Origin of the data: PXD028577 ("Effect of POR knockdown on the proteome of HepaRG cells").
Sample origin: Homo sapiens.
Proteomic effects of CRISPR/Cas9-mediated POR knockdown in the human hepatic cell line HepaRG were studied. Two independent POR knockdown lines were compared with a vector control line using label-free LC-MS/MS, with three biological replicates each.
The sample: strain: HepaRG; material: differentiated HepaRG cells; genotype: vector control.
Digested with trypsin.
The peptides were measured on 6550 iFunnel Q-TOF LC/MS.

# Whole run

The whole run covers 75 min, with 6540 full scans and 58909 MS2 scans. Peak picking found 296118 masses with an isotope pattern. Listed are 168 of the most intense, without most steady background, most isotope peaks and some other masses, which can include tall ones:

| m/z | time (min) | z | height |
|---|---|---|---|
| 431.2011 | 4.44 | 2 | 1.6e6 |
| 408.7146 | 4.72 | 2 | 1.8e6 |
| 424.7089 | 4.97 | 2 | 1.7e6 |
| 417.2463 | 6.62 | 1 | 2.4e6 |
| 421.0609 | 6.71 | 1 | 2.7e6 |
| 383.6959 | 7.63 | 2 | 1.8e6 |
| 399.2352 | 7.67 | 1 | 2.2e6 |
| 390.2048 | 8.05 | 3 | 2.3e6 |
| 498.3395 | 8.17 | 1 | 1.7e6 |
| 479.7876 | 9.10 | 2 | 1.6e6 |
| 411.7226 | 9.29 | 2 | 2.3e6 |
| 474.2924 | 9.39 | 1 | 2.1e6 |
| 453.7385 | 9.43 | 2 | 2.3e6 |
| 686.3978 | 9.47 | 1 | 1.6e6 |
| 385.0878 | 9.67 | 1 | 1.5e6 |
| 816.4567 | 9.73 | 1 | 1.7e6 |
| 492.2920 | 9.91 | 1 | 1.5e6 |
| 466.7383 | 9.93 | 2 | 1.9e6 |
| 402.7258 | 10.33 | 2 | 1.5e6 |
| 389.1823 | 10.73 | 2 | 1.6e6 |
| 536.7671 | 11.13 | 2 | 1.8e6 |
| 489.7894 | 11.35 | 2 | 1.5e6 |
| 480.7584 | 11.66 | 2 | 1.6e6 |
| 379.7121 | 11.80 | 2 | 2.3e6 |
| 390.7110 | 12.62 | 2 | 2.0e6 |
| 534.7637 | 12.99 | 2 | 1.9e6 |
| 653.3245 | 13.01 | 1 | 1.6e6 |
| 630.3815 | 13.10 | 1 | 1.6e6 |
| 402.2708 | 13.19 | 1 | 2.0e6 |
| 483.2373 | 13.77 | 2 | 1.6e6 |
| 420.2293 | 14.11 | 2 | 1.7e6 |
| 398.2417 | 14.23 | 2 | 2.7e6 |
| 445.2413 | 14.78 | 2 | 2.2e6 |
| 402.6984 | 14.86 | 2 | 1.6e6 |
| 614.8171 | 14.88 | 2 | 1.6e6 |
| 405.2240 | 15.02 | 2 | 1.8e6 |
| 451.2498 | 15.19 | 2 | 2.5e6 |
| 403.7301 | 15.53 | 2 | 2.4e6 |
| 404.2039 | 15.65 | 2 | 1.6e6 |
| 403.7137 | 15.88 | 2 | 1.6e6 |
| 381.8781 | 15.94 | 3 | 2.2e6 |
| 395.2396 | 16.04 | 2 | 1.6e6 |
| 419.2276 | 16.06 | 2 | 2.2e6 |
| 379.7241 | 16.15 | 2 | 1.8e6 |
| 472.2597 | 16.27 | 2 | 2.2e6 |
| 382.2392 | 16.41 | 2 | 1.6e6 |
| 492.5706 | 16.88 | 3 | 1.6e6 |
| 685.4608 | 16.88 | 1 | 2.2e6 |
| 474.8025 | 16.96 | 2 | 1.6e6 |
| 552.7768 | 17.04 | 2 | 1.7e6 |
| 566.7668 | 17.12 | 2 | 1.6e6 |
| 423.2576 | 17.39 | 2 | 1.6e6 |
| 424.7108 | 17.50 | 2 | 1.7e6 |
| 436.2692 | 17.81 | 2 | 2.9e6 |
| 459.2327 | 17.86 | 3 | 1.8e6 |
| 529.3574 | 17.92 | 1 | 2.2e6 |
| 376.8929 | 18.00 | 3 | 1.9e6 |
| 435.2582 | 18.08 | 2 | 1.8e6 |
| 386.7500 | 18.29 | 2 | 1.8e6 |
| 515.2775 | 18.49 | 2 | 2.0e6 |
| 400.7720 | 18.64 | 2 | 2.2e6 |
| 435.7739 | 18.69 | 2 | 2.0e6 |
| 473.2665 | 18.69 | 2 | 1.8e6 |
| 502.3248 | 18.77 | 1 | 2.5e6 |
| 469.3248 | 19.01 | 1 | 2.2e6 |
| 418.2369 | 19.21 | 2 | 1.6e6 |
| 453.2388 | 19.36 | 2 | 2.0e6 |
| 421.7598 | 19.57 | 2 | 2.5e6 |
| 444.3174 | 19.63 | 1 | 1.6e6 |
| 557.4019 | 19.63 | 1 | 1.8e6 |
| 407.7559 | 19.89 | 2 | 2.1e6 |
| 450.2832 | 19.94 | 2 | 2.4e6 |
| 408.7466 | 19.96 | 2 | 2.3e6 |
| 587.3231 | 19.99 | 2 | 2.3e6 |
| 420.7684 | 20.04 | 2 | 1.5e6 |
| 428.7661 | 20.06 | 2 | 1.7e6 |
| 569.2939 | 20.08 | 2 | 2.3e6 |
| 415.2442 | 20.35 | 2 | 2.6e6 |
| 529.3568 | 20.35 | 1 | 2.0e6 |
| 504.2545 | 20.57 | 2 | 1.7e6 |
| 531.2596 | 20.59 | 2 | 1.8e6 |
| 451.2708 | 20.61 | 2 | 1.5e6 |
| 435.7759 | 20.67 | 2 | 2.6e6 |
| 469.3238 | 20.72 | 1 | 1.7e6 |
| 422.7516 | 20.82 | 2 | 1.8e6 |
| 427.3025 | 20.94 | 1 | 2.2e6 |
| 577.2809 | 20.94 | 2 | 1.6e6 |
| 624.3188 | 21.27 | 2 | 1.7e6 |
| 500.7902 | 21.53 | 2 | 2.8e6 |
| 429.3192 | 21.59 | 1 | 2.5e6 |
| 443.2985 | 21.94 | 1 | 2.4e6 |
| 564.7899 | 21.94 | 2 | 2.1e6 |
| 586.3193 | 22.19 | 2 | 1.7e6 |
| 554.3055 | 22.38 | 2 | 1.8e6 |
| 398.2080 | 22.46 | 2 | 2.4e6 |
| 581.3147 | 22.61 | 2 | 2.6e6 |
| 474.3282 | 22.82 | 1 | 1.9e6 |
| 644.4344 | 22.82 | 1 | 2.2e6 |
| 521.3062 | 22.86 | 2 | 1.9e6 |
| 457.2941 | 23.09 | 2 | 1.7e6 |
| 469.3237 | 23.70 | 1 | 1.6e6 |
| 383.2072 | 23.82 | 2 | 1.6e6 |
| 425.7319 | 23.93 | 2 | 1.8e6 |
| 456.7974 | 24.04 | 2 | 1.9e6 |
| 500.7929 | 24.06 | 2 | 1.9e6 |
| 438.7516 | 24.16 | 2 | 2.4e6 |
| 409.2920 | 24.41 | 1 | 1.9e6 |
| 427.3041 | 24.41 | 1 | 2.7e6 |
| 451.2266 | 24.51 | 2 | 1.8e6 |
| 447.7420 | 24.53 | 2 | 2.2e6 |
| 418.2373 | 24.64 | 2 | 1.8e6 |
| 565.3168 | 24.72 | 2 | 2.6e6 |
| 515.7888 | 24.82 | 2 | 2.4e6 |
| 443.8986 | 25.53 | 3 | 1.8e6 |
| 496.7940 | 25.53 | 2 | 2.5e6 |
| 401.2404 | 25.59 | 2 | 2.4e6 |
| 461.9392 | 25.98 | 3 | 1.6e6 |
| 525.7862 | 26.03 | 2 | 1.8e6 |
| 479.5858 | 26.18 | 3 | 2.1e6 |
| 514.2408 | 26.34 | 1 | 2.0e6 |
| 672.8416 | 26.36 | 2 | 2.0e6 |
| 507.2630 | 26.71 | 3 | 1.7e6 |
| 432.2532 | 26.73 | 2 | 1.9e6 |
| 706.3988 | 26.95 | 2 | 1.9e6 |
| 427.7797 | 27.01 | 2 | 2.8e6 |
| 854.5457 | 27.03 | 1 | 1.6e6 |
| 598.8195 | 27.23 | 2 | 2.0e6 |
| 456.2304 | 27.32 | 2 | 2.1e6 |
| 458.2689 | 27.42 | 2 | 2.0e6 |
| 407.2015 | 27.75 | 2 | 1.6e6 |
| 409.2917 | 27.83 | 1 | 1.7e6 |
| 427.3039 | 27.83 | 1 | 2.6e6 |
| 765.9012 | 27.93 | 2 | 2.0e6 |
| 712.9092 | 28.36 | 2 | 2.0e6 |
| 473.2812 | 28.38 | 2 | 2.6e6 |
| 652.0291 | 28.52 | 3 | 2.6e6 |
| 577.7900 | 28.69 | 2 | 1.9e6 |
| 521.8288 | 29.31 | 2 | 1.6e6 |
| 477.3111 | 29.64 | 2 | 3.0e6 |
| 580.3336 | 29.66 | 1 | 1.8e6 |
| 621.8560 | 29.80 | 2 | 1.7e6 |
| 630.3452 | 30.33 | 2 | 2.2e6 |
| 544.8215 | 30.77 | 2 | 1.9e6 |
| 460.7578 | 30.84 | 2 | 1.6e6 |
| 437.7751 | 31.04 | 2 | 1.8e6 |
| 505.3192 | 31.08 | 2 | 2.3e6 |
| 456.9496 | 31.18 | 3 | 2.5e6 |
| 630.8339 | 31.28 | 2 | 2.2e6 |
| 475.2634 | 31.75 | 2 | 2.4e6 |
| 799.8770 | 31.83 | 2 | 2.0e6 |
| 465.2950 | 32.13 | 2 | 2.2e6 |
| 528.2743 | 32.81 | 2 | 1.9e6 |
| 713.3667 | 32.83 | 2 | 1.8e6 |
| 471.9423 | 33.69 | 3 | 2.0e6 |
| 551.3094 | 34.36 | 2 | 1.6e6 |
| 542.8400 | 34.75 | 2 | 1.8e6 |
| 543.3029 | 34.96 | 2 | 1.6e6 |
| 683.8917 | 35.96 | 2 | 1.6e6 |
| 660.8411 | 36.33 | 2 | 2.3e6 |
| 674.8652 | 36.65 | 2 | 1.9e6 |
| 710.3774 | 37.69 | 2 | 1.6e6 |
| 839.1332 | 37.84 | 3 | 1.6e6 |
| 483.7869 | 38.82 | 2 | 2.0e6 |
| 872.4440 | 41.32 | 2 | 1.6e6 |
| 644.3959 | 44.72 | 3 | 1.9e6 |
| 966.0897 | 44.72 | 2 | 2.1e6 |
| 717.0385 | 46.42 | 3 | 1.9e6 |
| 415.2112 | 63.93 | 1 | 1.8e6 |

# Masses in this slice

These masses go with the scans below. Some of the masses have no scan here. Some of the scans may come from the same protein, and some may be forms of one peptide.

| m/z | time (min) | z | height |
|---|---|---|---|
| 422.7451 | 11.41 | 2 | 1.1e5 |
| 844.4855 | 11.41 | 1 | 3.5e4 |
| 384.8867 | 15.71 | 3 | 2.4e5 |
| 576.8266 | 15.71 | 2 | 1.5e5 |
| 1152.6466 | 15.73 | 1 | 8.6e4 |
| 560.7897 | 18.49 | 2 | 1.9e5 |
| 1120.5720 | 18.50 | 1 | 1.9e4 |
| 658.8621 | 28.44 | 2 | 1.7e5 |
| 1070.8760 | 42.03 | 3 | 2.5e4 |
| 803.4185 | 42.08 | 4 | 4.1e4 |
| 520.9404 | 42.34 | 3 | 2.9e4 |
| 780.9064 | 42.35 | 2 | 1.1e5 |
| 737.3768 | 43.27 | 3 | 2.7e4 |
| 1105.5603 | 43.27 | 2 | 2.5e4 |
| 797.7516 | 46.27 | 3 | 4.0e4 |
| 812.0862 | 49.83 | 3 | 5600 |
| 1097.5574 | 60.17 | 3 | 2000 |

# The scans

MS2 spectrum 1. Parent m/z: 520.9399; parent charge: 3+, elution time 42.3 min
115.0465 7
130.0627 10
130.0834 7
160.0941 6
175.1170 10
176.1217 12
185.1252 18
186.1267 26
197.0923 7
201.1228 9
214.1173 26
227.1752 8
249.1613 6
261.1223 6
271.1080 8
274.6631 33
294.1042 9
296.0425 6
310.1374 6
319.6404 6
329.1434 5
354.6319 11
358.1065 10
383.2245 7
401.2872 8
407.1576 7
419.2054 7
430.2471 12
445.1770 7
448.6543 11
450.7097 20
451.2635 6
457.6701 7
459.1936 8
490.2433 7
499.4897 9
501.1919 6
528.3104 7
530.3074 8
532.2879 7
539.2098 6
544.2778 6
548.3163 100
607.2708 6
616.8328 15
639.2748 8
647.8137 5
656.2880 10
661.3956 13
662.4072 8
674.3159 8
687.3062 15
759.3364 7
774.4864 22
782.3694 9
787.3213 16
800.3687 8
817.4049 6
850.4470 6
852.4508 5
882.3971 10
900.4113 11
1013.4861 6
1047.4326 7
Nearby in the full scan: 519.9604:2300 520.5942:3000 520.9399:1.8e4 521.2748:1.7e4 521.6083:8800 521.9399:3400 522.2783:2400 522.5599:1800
Peptide: NVDPETMLLPYLR
Probability correct: 99%
Assignments:
175.12 → y1
451.26 → y3
548.32 → y4
274.66 → y4++
661.40 → y5
774.49 → y6
616.83 → y10++
214.12 → b2
329.14 → b3
656.29 → b6
787.32 → b7
900.41 → b8
1013.49 → b9
530.31 → y4-H2O
197.09 → b2-NH3
639.27 → b6-NH3
882.40 → b8-H2O
186.13 → a2
227.18 → LL internal
261.12 → PY internal

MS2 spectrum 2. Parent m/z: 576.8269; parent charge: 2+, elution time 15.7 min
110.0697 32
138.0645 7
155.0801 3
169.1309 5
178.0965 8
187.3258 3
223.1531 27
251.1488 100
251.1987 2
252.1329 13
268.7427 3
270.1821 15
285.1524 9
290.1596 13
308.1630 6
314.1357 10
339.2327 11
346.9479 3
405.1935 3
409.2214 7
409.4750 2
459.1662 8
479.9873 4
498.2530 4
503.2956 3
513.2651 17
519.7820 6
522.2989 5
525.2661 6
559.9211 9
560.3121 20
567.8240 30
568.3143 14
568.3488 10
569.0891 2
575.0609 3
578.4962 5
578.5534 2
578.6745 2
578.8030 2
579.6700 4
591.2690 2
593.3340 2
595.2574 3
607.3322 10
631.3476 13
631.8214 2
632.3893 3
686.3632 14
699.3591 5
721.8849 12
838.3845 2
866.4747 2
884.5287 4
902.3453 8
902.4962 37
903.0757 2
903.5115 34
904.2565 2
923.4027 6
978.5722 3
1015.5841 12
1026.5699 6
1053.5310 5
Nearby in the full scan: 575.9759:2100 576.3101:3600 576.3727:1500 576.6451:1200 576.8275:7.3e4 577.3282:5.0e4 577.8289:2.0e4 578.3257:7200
Peptide: HLGTLAGSQIR
Probability correct: 99%
Assignments:
503.30 → y4
560.31 → y5
631.35 → y6
902.50 → y9
1015.58 → y10
251.15 → b2
409.22 → b4
522.30 → b5
593.33 → b6
290.16 → b3-H2O
223.15 → a2
567.82 → prec-H2O++
568.31 → prec-NH3++
110.07 → imm. H

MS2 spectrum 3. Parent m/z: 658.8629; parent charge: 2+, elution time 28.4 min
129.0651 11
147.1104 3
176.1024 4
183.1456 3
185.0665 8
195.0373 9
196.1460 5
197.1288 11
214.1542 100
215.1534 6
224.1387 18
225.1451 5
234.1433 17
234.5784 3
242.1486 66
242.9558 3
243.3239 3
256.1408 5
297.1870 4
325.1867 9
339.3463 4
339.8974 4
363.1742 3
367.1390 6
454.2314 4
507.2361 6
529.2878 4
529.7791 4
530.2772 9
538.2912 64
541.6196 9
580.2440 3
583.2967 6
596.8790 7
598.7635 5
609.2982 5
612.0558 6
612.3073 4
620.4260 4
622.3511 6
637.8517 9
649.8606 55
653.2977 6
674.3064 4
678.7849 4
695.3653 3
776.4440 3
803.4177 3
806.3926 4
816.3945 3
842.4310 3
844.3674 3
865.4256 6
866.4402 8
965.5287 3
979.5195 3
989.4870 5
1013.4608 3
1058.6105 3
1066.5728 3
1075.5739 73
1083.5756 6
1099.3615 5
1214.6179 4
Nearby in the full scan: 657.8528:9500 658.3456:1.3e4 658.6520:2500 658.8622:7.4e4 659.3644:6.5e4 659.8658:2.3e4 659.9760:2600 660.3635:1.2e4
Peptide: QIPLNEQFLSK
Probability correct: 99%
Assignments:
147.11 → y1
234.14 → y2
622.35 → y5
865.43 → y7
1075.57 → y9
538.29 → y9++
242.15 → b2
695.37 → b6
1083.58 → b9
529.29 → y9-H2O++
529.78 → y9-NH3++
224.14 → b2-H2O
806.39 → b7-NH3
214.15 → a2
649.86 → prec-H2O++
325.19 → PLN internal

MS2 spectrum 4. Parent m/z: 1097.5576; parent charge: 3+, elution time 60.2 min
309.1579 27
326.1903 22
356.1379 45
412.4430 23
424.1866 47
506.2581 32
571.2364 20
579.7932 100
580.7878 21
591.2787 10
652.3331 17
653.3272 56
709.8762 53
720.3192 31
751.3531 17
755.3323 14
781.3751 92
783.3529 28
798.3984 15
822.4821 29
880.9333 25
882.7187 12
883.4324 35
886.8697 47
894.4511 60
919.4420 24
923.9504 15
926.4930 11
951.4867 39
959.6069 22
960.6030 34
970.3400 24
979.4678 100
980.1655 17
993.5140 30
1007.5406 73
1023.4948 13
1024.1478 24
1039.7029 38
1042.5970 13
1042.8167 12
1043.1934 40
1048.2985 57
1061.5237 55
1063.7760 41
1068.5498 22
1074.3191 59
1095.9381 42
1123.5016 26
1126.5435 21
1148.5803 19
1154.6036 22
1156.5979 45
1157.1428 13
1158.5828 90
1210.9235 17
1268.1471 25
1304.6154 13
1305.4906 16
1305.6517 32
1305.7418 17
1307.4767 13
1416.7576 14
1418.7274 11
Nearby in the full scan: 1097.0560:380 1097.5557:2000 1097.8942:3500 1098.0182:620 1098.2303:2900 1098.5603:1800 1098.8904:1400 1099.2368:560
Peptide: LFAEEEFLPLDPTQELIFPPELMIMAEK
Probability correct: 60%
Assignments:
1061.52 → y9
1158.58 → y10
579.79 → y10++
1305.65 → y11
653.33 → y11++
1418.73 → y12
709.88 → y12++
1156.60 → y20++
979.47 → b8
1304.62 → b11

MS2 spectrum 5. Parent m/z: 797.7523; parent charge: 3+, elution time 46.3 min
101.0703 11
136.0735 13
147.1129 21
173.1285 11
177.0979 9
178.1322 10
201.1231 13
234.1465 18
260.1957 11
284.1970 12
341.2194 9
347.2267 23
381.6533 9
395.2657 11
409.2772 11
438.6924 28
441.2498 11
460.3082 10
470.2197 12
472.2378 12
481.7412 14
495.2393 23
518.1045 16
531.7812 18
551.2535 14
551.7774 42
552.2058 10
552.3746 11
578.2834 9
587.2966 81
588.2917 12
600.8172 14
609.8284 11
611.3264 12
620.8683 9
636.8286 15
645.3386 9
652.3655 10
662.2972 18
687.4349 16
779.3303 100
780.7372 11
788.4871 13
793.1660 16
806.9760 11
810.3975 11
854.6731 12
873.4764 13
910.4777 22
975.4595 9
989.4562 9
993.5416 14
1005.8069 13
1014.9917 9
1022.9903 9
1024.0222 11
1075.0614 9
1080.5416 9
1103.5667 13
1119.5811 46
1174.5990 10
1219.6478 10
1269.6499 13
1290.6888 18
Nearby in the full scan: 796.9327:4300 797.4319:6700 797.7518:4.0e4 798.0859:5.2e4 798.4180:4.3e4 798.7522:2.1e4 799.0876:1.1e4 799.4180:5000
Peptide: HPDSDLNPILAVGNC(+57.02)TLNLLSK
Probability correct: 99%
Assignments:
147.11 → y1
234.15 → y2
347.23 → y3
460.31 → y4
687.43 → y6
788.49 → y7
531.78 → y9++
1119.58 → y10
609.83 → y11++
645.34 → y12++
552.21 → b5
779.33 → b7
438.69 → b8++
989.46 → b9
495.24 → b9++
551.78 → b10++
587.30 → b11++
636.83 → b12++
1022.99 → b19++
600.82 → y11-H2O++
381.65 → b7-NH3++
578.28 → b11-H2O++
173.13 → LS-CO internal
201.12 → LS internal
284.20 → LAV internal
341.22 → LNL internal
395.27 → PILA internal

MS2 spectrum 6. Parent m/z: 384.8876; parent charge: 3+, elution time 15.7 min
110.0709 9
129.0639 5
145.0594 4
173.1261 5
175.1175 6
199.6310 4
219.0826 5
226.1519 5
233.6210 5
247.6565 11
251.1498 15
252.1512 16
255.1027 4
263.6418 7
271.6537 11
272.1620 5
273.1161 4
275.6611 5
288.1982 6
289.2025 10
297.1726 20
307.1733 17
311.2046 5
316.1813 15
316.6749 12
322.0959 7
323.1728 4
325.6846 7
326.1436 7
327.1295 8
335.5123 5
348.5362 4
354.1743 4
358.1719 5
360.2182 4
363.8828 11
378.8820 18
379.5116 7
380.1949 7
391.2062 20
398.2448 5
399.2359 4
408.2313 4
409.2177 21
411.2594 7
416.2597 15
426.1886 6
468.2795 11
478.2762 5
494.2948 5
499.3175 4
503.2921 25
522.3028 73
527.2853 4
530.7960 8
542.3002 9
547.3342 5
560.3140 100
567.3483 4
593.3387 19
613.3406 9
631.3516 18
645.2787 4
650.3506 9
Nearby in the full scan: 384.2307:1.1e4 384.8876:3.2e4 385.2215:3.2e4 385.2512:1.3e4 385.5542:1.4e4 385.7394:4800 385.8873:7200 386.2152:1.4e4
Same neutral mass as scan 2, in a different charge state and at about the same time. Shared peaks include that scan's b2, b4, b5, b6, y4, y5 and y6.
Peptide: HLGTLAGSQIR
Probability correct: 99%
Assignments:
175.12 → y1
288.20 → y2
416.26 → y3
503.29 → y4
252.15 → y4++
560.31 → y5
631.35 → y6
316.18 → y6++
251.15 → b2
409.22 → b4
522.30 → b5
593.34 → b6
297.17 → b6++
325.68 → b7++
399.24 → y3-NH3
542.30 → y5-H2O
271.65 → y5-H2O++
613.34 → y6-H2O
307.17 → y6-H2O++
391.21 → b4-H2O
316.67 → b7-H2O++
378.88 → prec-H2O+++
129.06 → AG internal
145.06 → GS internal
272.16 → LGT internal
273.12 → GSQ internal
110.07 → imm. H

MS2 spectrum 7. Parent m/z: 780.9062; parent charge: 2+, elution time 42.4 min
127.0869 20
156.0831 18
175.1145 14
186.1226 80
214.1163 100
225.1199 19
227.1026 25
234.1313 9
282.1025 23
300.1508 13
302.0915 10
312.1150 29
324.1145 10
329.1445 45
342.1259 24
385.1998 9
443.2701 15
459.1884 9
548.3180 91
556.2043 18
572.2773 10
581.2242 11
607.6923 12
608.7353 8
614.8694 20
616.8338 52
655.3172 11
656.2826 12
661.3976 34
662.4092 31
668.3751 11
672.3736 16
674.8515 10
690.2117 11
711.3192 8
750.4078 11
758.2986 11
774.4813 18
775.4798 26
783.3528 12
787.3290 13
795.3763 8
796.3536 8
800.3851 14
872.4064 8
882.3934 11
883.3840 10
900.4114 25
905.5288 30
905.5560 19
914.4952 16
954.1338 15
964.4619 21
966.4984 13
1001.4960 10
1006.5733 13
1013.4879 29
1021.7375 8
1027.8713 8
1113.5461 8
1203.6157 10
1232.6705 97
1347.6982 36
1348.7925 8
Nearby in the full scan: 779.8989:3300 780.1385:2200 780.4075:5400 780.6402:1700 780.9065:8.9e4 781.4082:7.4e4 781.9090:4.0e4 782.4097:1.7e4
The same neutral mass as scan 1, in a different charge state and at about the same time. The peaks in common include that scan's b6, b7, b8, b9, y4, y5, y6 and y10++.
Peptide: NVDPETMLLPYLR
Probability correct: 99%
Assignments:
548.32 → y4
661.40 → y5
774.48 → y6
905.53 → y7
1006.57 → y8
1232.67 → y10
616.83 → y10++
1347.70 → y11
214.12 → b2
329.14 → b3
656.28 → b6
787.33 → b7
900.41 → b8
1013.49 → b9
312.12 → b3-NH3
882.39 → b8-H2O
883.38 → b8-NH3
186.12 → a2
227.10 → PE internal
342.13 → DPE internal
459.19 → PETM internal
572.28 → PETML internal

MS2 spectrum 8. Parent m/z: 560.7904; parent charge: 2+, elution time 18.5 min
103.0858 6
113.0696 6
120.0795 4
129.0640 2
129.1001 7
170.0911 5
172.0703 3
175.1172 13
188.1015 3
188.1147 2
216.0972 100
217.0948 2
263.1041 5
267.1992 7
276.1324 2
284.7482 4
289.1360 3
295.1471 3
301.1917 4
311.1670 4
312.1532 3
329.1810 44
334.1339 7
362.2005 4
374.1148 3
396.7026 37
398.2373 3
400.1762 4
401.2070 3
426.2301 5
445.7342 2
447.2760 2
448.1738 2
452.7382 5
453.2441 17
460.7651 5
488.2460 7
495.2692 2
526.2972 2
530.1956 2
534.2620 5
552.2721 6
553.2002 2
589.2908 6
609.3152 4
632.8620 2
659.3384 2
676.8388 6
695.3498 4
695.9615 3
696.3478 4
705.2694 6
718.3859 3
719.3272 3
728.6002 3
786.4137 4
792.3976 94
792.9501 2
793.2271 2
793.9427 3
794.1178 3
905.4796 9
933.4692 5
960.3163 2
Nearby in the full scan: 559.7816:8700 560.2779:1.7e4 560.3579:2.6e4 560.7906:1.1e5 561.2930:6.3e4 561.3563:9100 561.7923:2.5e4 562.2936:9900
Peptide: TNLPSNTAFR
Probability correct: 90%
Assignments:
175.12 → y1
695.35 → y6
792.40 → y7
396.70 → y7++
905.48 → y8
453.24 → y8++
216.10 → b2
329.18 → b3
426.23 → b4
311.17 → b3-H2O
312.15 → b3-NH3
188.10 → a2
398.24 → a4
552.27 → prec-NH3++
120.08 → imm. F

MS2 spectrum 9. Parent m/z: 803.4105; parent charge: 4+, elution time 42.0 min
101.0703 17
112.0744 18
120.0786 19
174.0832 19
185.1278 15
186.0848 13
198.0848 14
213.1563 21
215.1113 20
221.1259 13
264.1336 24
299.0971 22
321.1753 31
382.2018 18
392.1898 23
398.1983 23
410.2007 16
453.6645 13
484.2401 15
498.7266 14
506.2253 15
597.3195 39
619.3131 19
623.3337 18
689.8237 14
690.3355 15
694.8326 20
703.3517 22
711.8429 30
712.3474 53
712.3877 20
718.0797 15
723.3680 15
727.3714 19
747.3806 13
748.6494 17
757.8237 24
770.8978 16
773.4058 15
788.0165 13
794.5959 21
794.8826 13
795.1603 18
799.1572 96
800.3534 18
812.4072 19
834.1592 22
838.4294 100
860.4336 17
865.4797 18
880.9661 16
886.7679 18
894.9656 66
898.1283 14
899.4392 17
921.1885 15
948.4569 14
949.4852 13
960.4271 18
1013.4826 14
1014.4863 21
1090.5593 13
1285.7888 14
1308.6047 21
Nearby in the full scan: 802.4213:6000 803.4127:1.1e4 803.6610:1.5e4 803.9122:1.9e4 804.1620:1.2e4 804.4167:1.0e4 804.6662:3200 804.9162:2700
Peptide: IPAIC(+57.02)DMPTELHIALLPPSQNSNTLYSSK
Probability correct: 90%
Assignments:
321.18 → y3
484.24 → y4
597.32 → y5
812.41 → y7
899.44 → y8
1013.48 → y9
711.84 → y13++
860.43 → y16++
689.82 → b12++
838.43 → b15++
894.97 → b16++
398.20 → y7-NH3++
498.73 → y9-NH3++
1308.60 → y12-NH3
1090.56 → b20-H2O++
799.16 → prec-NH3++++
410.20 → PPSQ internal
101.07 → imm. Q

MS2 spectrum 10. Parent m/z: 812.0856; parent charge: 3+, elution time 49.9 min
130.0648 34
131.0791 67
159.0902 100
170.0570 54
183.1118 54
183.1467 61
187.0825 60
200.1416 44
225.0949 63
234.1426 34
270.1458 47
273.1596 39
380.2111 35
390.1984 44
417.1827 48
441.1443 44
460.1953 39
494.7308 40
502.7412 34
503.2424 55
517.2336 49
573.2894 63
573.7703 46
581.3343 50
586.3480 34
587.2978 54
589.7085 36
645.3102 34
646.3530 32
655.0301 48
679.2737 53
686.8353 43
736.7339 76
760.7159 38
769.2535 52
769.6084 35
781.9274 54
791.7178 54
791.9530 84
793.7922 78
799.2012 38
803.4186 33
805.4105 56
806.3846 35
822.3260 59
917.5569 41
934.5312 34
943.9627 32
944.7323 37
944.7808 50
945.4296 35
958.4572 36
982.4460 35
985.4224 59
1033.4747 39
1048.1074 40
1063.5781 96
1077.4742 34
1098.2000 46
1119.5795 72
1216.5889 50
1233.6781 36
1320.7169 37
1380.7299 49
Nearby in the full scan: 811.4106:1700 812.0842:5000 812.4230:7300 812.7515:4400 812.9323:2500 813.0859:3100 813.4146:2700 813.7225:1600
Peptide: (+43.01)-HPDSDLNPILAVGNC(+57.02)TLNLLSK
Probability correct: 30%
Assignments:
234.14 → y2
1119.58 → y10
822.33 → b7
460.20 → b8++
573.29 → b10++
1216.59 → b11
686.84 → b13++

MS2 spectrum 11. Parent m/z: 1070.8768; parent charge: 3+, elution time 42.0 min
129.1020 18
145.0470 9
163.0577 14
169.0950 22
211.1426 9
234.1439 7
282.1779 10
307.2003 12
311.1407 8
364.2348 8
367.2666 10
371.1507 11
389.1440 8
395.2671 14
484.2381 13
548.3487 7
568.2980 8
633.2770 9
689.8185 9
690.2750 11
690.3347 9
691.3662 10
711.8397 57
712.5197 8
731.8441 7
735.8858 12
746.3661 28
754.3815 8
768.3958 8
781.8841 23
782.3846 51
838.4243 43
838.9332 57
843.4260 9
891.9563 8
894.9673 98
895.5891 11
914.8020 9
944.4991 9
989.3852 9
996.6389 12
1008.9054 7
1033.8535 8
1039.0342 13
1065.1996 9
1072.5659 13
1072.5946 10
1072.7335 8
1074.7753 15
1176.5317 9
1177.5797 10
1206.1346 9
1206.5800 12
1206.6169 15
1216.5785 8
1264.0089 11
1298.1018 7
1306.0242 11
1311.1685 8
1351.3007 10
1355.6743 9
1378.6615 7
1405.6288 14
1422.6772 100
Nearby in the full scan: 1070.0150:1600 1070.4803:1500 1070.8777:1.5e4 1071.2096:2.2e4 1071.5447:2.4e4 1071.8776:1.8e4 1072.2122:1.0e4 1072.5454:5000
The same neutral mass as scan 9, at another charge and at about the same time. Shared peaks include that scan's b12++, b15++, b16++, y4 and y13++.
Peptide: IPAIC(+57.02)DMPTELHIALLPPSQNSNTLYSSK
Probability correct: 90%
Assignments:
234.14 → y2
484.24 → y4
1422.68 → y13
711.84 → y13++
211.14 → b2
282.18 → b3
395.27 → b4
689.82 → b12++
746.37 → b13++
781.88 → b14++
838.42 → b15++
894.97 → b16++
129.10 → y1-H2O
1355.67 → b25-NH3++
367.27 → a4
1065.20 → prec-NH3+++
169.10 → PA internal
364.23 → LHI internal
389.14 → IC(+57.02)D internal
838.93 → b15++ isotope

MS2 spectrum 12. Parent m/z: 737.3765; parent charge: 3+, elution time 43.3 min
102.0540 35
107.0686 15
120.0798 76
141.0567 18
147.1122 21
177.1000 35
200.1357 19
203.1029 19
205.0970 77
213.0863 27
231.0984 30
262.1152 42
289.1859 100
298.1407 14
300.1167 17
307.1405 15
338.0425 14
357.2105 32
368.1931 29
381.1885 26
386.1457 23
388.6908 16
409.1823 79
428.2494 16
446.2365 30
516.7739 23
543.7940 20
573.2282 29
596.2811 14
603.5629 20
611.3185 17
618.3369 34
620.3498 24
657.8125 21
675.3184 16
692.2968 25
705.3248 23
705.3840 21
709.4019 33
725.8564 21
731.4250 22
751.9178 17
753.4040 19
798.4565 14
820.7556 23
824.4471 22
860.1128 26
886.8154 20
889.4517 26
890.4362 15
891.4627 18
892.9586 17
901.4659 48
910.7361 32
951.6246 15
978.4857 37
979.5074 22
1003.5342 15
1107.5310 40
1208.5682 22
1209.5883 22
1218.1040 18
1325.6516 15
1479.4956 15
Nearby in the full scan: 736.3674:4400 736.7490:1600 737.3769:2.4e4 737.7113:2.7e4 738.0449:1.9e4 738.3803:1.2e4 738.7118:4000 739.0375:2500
Peptide: GFGFPQAALITESC(+57.02)ITEVAAK
Probability correct: 99%
Assignments:
147.11 → y1
289.19 → y3
618.34 → y6
731.43 → y7
891.46 → y8
446.24 → y8++
978.49 → y9
1107.53 → y10
1208.57 → y11
753.40 → y14++
901.47 → y17++
1003.53 → y19++
205.10 → b2
262.12 → b3
409.18 → b4
705.32 → b7
889.45 → b9
357.21 → y7-H2O++
596.28 → y11-NH3++
892.96 → y17-NH3++
177.10 → a2
381.19 → a4
203.10 → TE-CO internal
213.09 → TE-H2O internal
231.10 → TE internal
368.19 → PQAA internal
102.05 → imm. E
120.08 → imm. F

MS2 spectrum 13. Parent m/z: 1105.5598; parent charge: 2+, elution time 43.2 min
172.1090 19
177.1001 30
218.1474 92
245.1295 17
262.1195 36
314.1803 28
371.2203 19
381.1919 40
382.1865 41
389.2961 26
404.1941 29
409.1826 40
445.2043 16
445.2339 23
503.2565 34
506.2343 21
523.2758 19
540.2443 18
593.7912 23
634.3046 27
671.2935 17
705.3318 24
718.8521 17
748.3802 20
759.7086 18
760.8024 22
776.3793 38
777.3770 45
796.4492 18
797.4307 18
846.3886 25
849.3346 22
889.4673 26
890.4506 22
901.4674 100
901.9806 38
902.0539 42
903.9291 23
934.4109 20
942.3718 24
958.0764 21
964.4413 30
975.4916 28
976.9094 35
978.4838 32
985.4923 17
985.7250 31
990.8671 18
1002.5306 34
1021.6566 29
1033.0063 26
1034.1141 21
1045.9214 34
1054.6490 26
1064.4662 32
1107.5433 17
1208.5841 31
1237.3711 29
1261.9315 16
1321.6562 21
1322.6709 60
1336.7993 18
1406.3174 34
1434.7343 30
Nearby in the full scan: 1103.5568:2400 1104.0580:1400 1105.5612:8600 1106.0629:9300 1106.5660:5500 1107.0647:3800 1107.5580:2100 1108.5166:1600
The same neutral mass as scan 12, at another charge and at about the same time. Shared peaks include scan 12's b3, b4, b7, b9, y9, y10, y11 and y17++.
Peptide: GFGFPQAALITESC(+57.02)ITEVAAK
Probability correct: 99%
Assignments:
218.15 → y2
978.48 → y9
1107.54 → y10
1208.58 → y11
1321.66 → y12
1434.73 → y13
901.47 → y17++
262.12 → b3
409.18 → b4
506.23 → b5
634.30 → b6
705.33 → b7
776.38 → b8
889.47 → b9
1002.53 → b10
371.22 → y4-NH3
985.49 → b10-NH3
177.10 → a2
381.19 → a4

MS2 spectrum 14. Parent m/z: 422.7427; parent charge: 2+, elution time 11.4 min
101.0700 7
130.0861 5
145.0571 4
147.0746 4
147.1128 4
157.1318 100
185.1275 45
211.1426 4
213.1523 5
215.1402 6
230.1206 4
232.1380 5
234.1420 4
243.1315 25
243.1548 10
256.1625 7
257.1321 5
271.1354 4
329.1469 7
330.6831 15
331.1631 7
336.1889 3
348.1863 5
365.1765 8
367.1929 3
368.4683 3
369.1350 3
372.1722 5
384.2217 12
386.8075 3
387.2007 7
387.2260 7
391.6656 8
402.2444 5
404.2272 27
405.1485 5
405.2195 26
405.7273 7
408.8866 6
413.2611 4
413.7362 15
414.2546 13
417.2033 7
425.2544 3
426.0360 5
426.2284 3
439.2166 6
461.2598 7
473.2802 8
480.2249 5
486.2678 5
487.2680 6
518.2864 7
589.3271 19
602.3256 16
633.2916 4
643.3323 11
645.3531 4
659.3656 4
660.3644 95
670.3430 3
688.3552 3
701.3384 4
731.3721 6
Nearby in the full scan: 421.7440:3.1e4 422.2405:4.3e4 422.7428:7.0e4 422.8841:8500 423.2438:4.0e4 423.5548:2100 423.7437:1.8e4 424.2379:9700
Peptide: AIAQLNSK
Probability correct: 90%
Assignments:
147.11 → y1
234.14 → y2
348.19 → y3
589.33 → y5
660.36 → y6
330.68 → y6++
387.23 → y7++
185.13 → b2
256.16 → b3
384.22 → b4
130.09 → y1-NH3
331.16 → y3-NH3
643.33 → y6-NH3
367.19 → b4-NH3
157.13 → a2
413.74 → prec-H2O++
101.07 → imm. Q

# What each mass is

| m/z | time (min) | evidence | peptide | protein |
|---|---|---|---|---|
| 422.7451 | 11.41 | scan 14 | AIAQLNSK | MME |
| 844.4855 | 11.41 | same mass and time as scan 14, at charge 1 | AIAQLNSK | MME |
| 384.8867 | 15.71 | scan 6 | HLGTLAGSQIR | AOX1 |
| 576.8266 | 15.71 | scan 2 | HLGTLAGSQIR | AOX1 |
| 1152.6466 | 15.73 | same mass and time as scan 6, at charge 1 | HLGTLAGSQIR | AOX1 |
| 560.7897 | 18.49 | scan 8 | TNLPSNTAFR | AOX1 (or a close relative) |
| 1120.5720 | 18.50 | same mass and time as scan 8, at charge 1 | TNLPSNTAFR | AOX1 (or a close relative) |
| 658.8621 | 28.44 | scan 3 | QIPLNEQFLSK | AOX1 |
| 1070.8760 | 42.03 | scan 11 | IPAIC(+57.02)DMPTELHIALLPPSQNSNTLYSSK | AOX1 |
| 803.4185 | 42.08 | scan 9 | IPAIC(+57.02)DMPTELHIALLPPSQNSNTLYSSK | AOX1 |
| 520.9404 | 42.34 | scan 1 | NVDPETMLLPYLR | AOX1 |
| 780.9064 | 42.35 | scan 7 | NVDPETMLLPYLR | AOX1 |
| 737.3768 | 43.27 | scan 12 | GFGFPQAALITESC(+57.02)ITEVAAK | AOX1 |
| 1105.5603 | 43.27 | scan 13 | GFGFPQAALITESC(+57.02)ITEVAAK | AOX1 |
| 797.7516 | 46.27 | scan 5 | HPDSDLNPILAVGNC(+57.02)TLNLLSK | AOX1 |
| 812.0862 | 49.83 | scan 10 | (+43.01)-HPDSDLNPILAVGNC(+57.02)TLNLLSK (only a guess) | AOX1, if the peptide is right |
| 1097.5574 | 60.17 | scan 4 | LFAEEEFLPLDPTQELIFPPELMIMAEK (uncertain) | AOX1, if the peptide is right |

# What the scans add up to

- Scans 1, 2, 3, 5, 6, 7, 8, 9, 11, 12 and 13: 7 peptides of Aldehyde oxidase (AOX1, Q06278). These scans cover residues 20-32, 340-350, 363-384, 389-399, 912-942 and 1238-1266 of its 1338 residues. 1 of the peptides could also come from a close relative. Scans 4 and 10 may belong here too.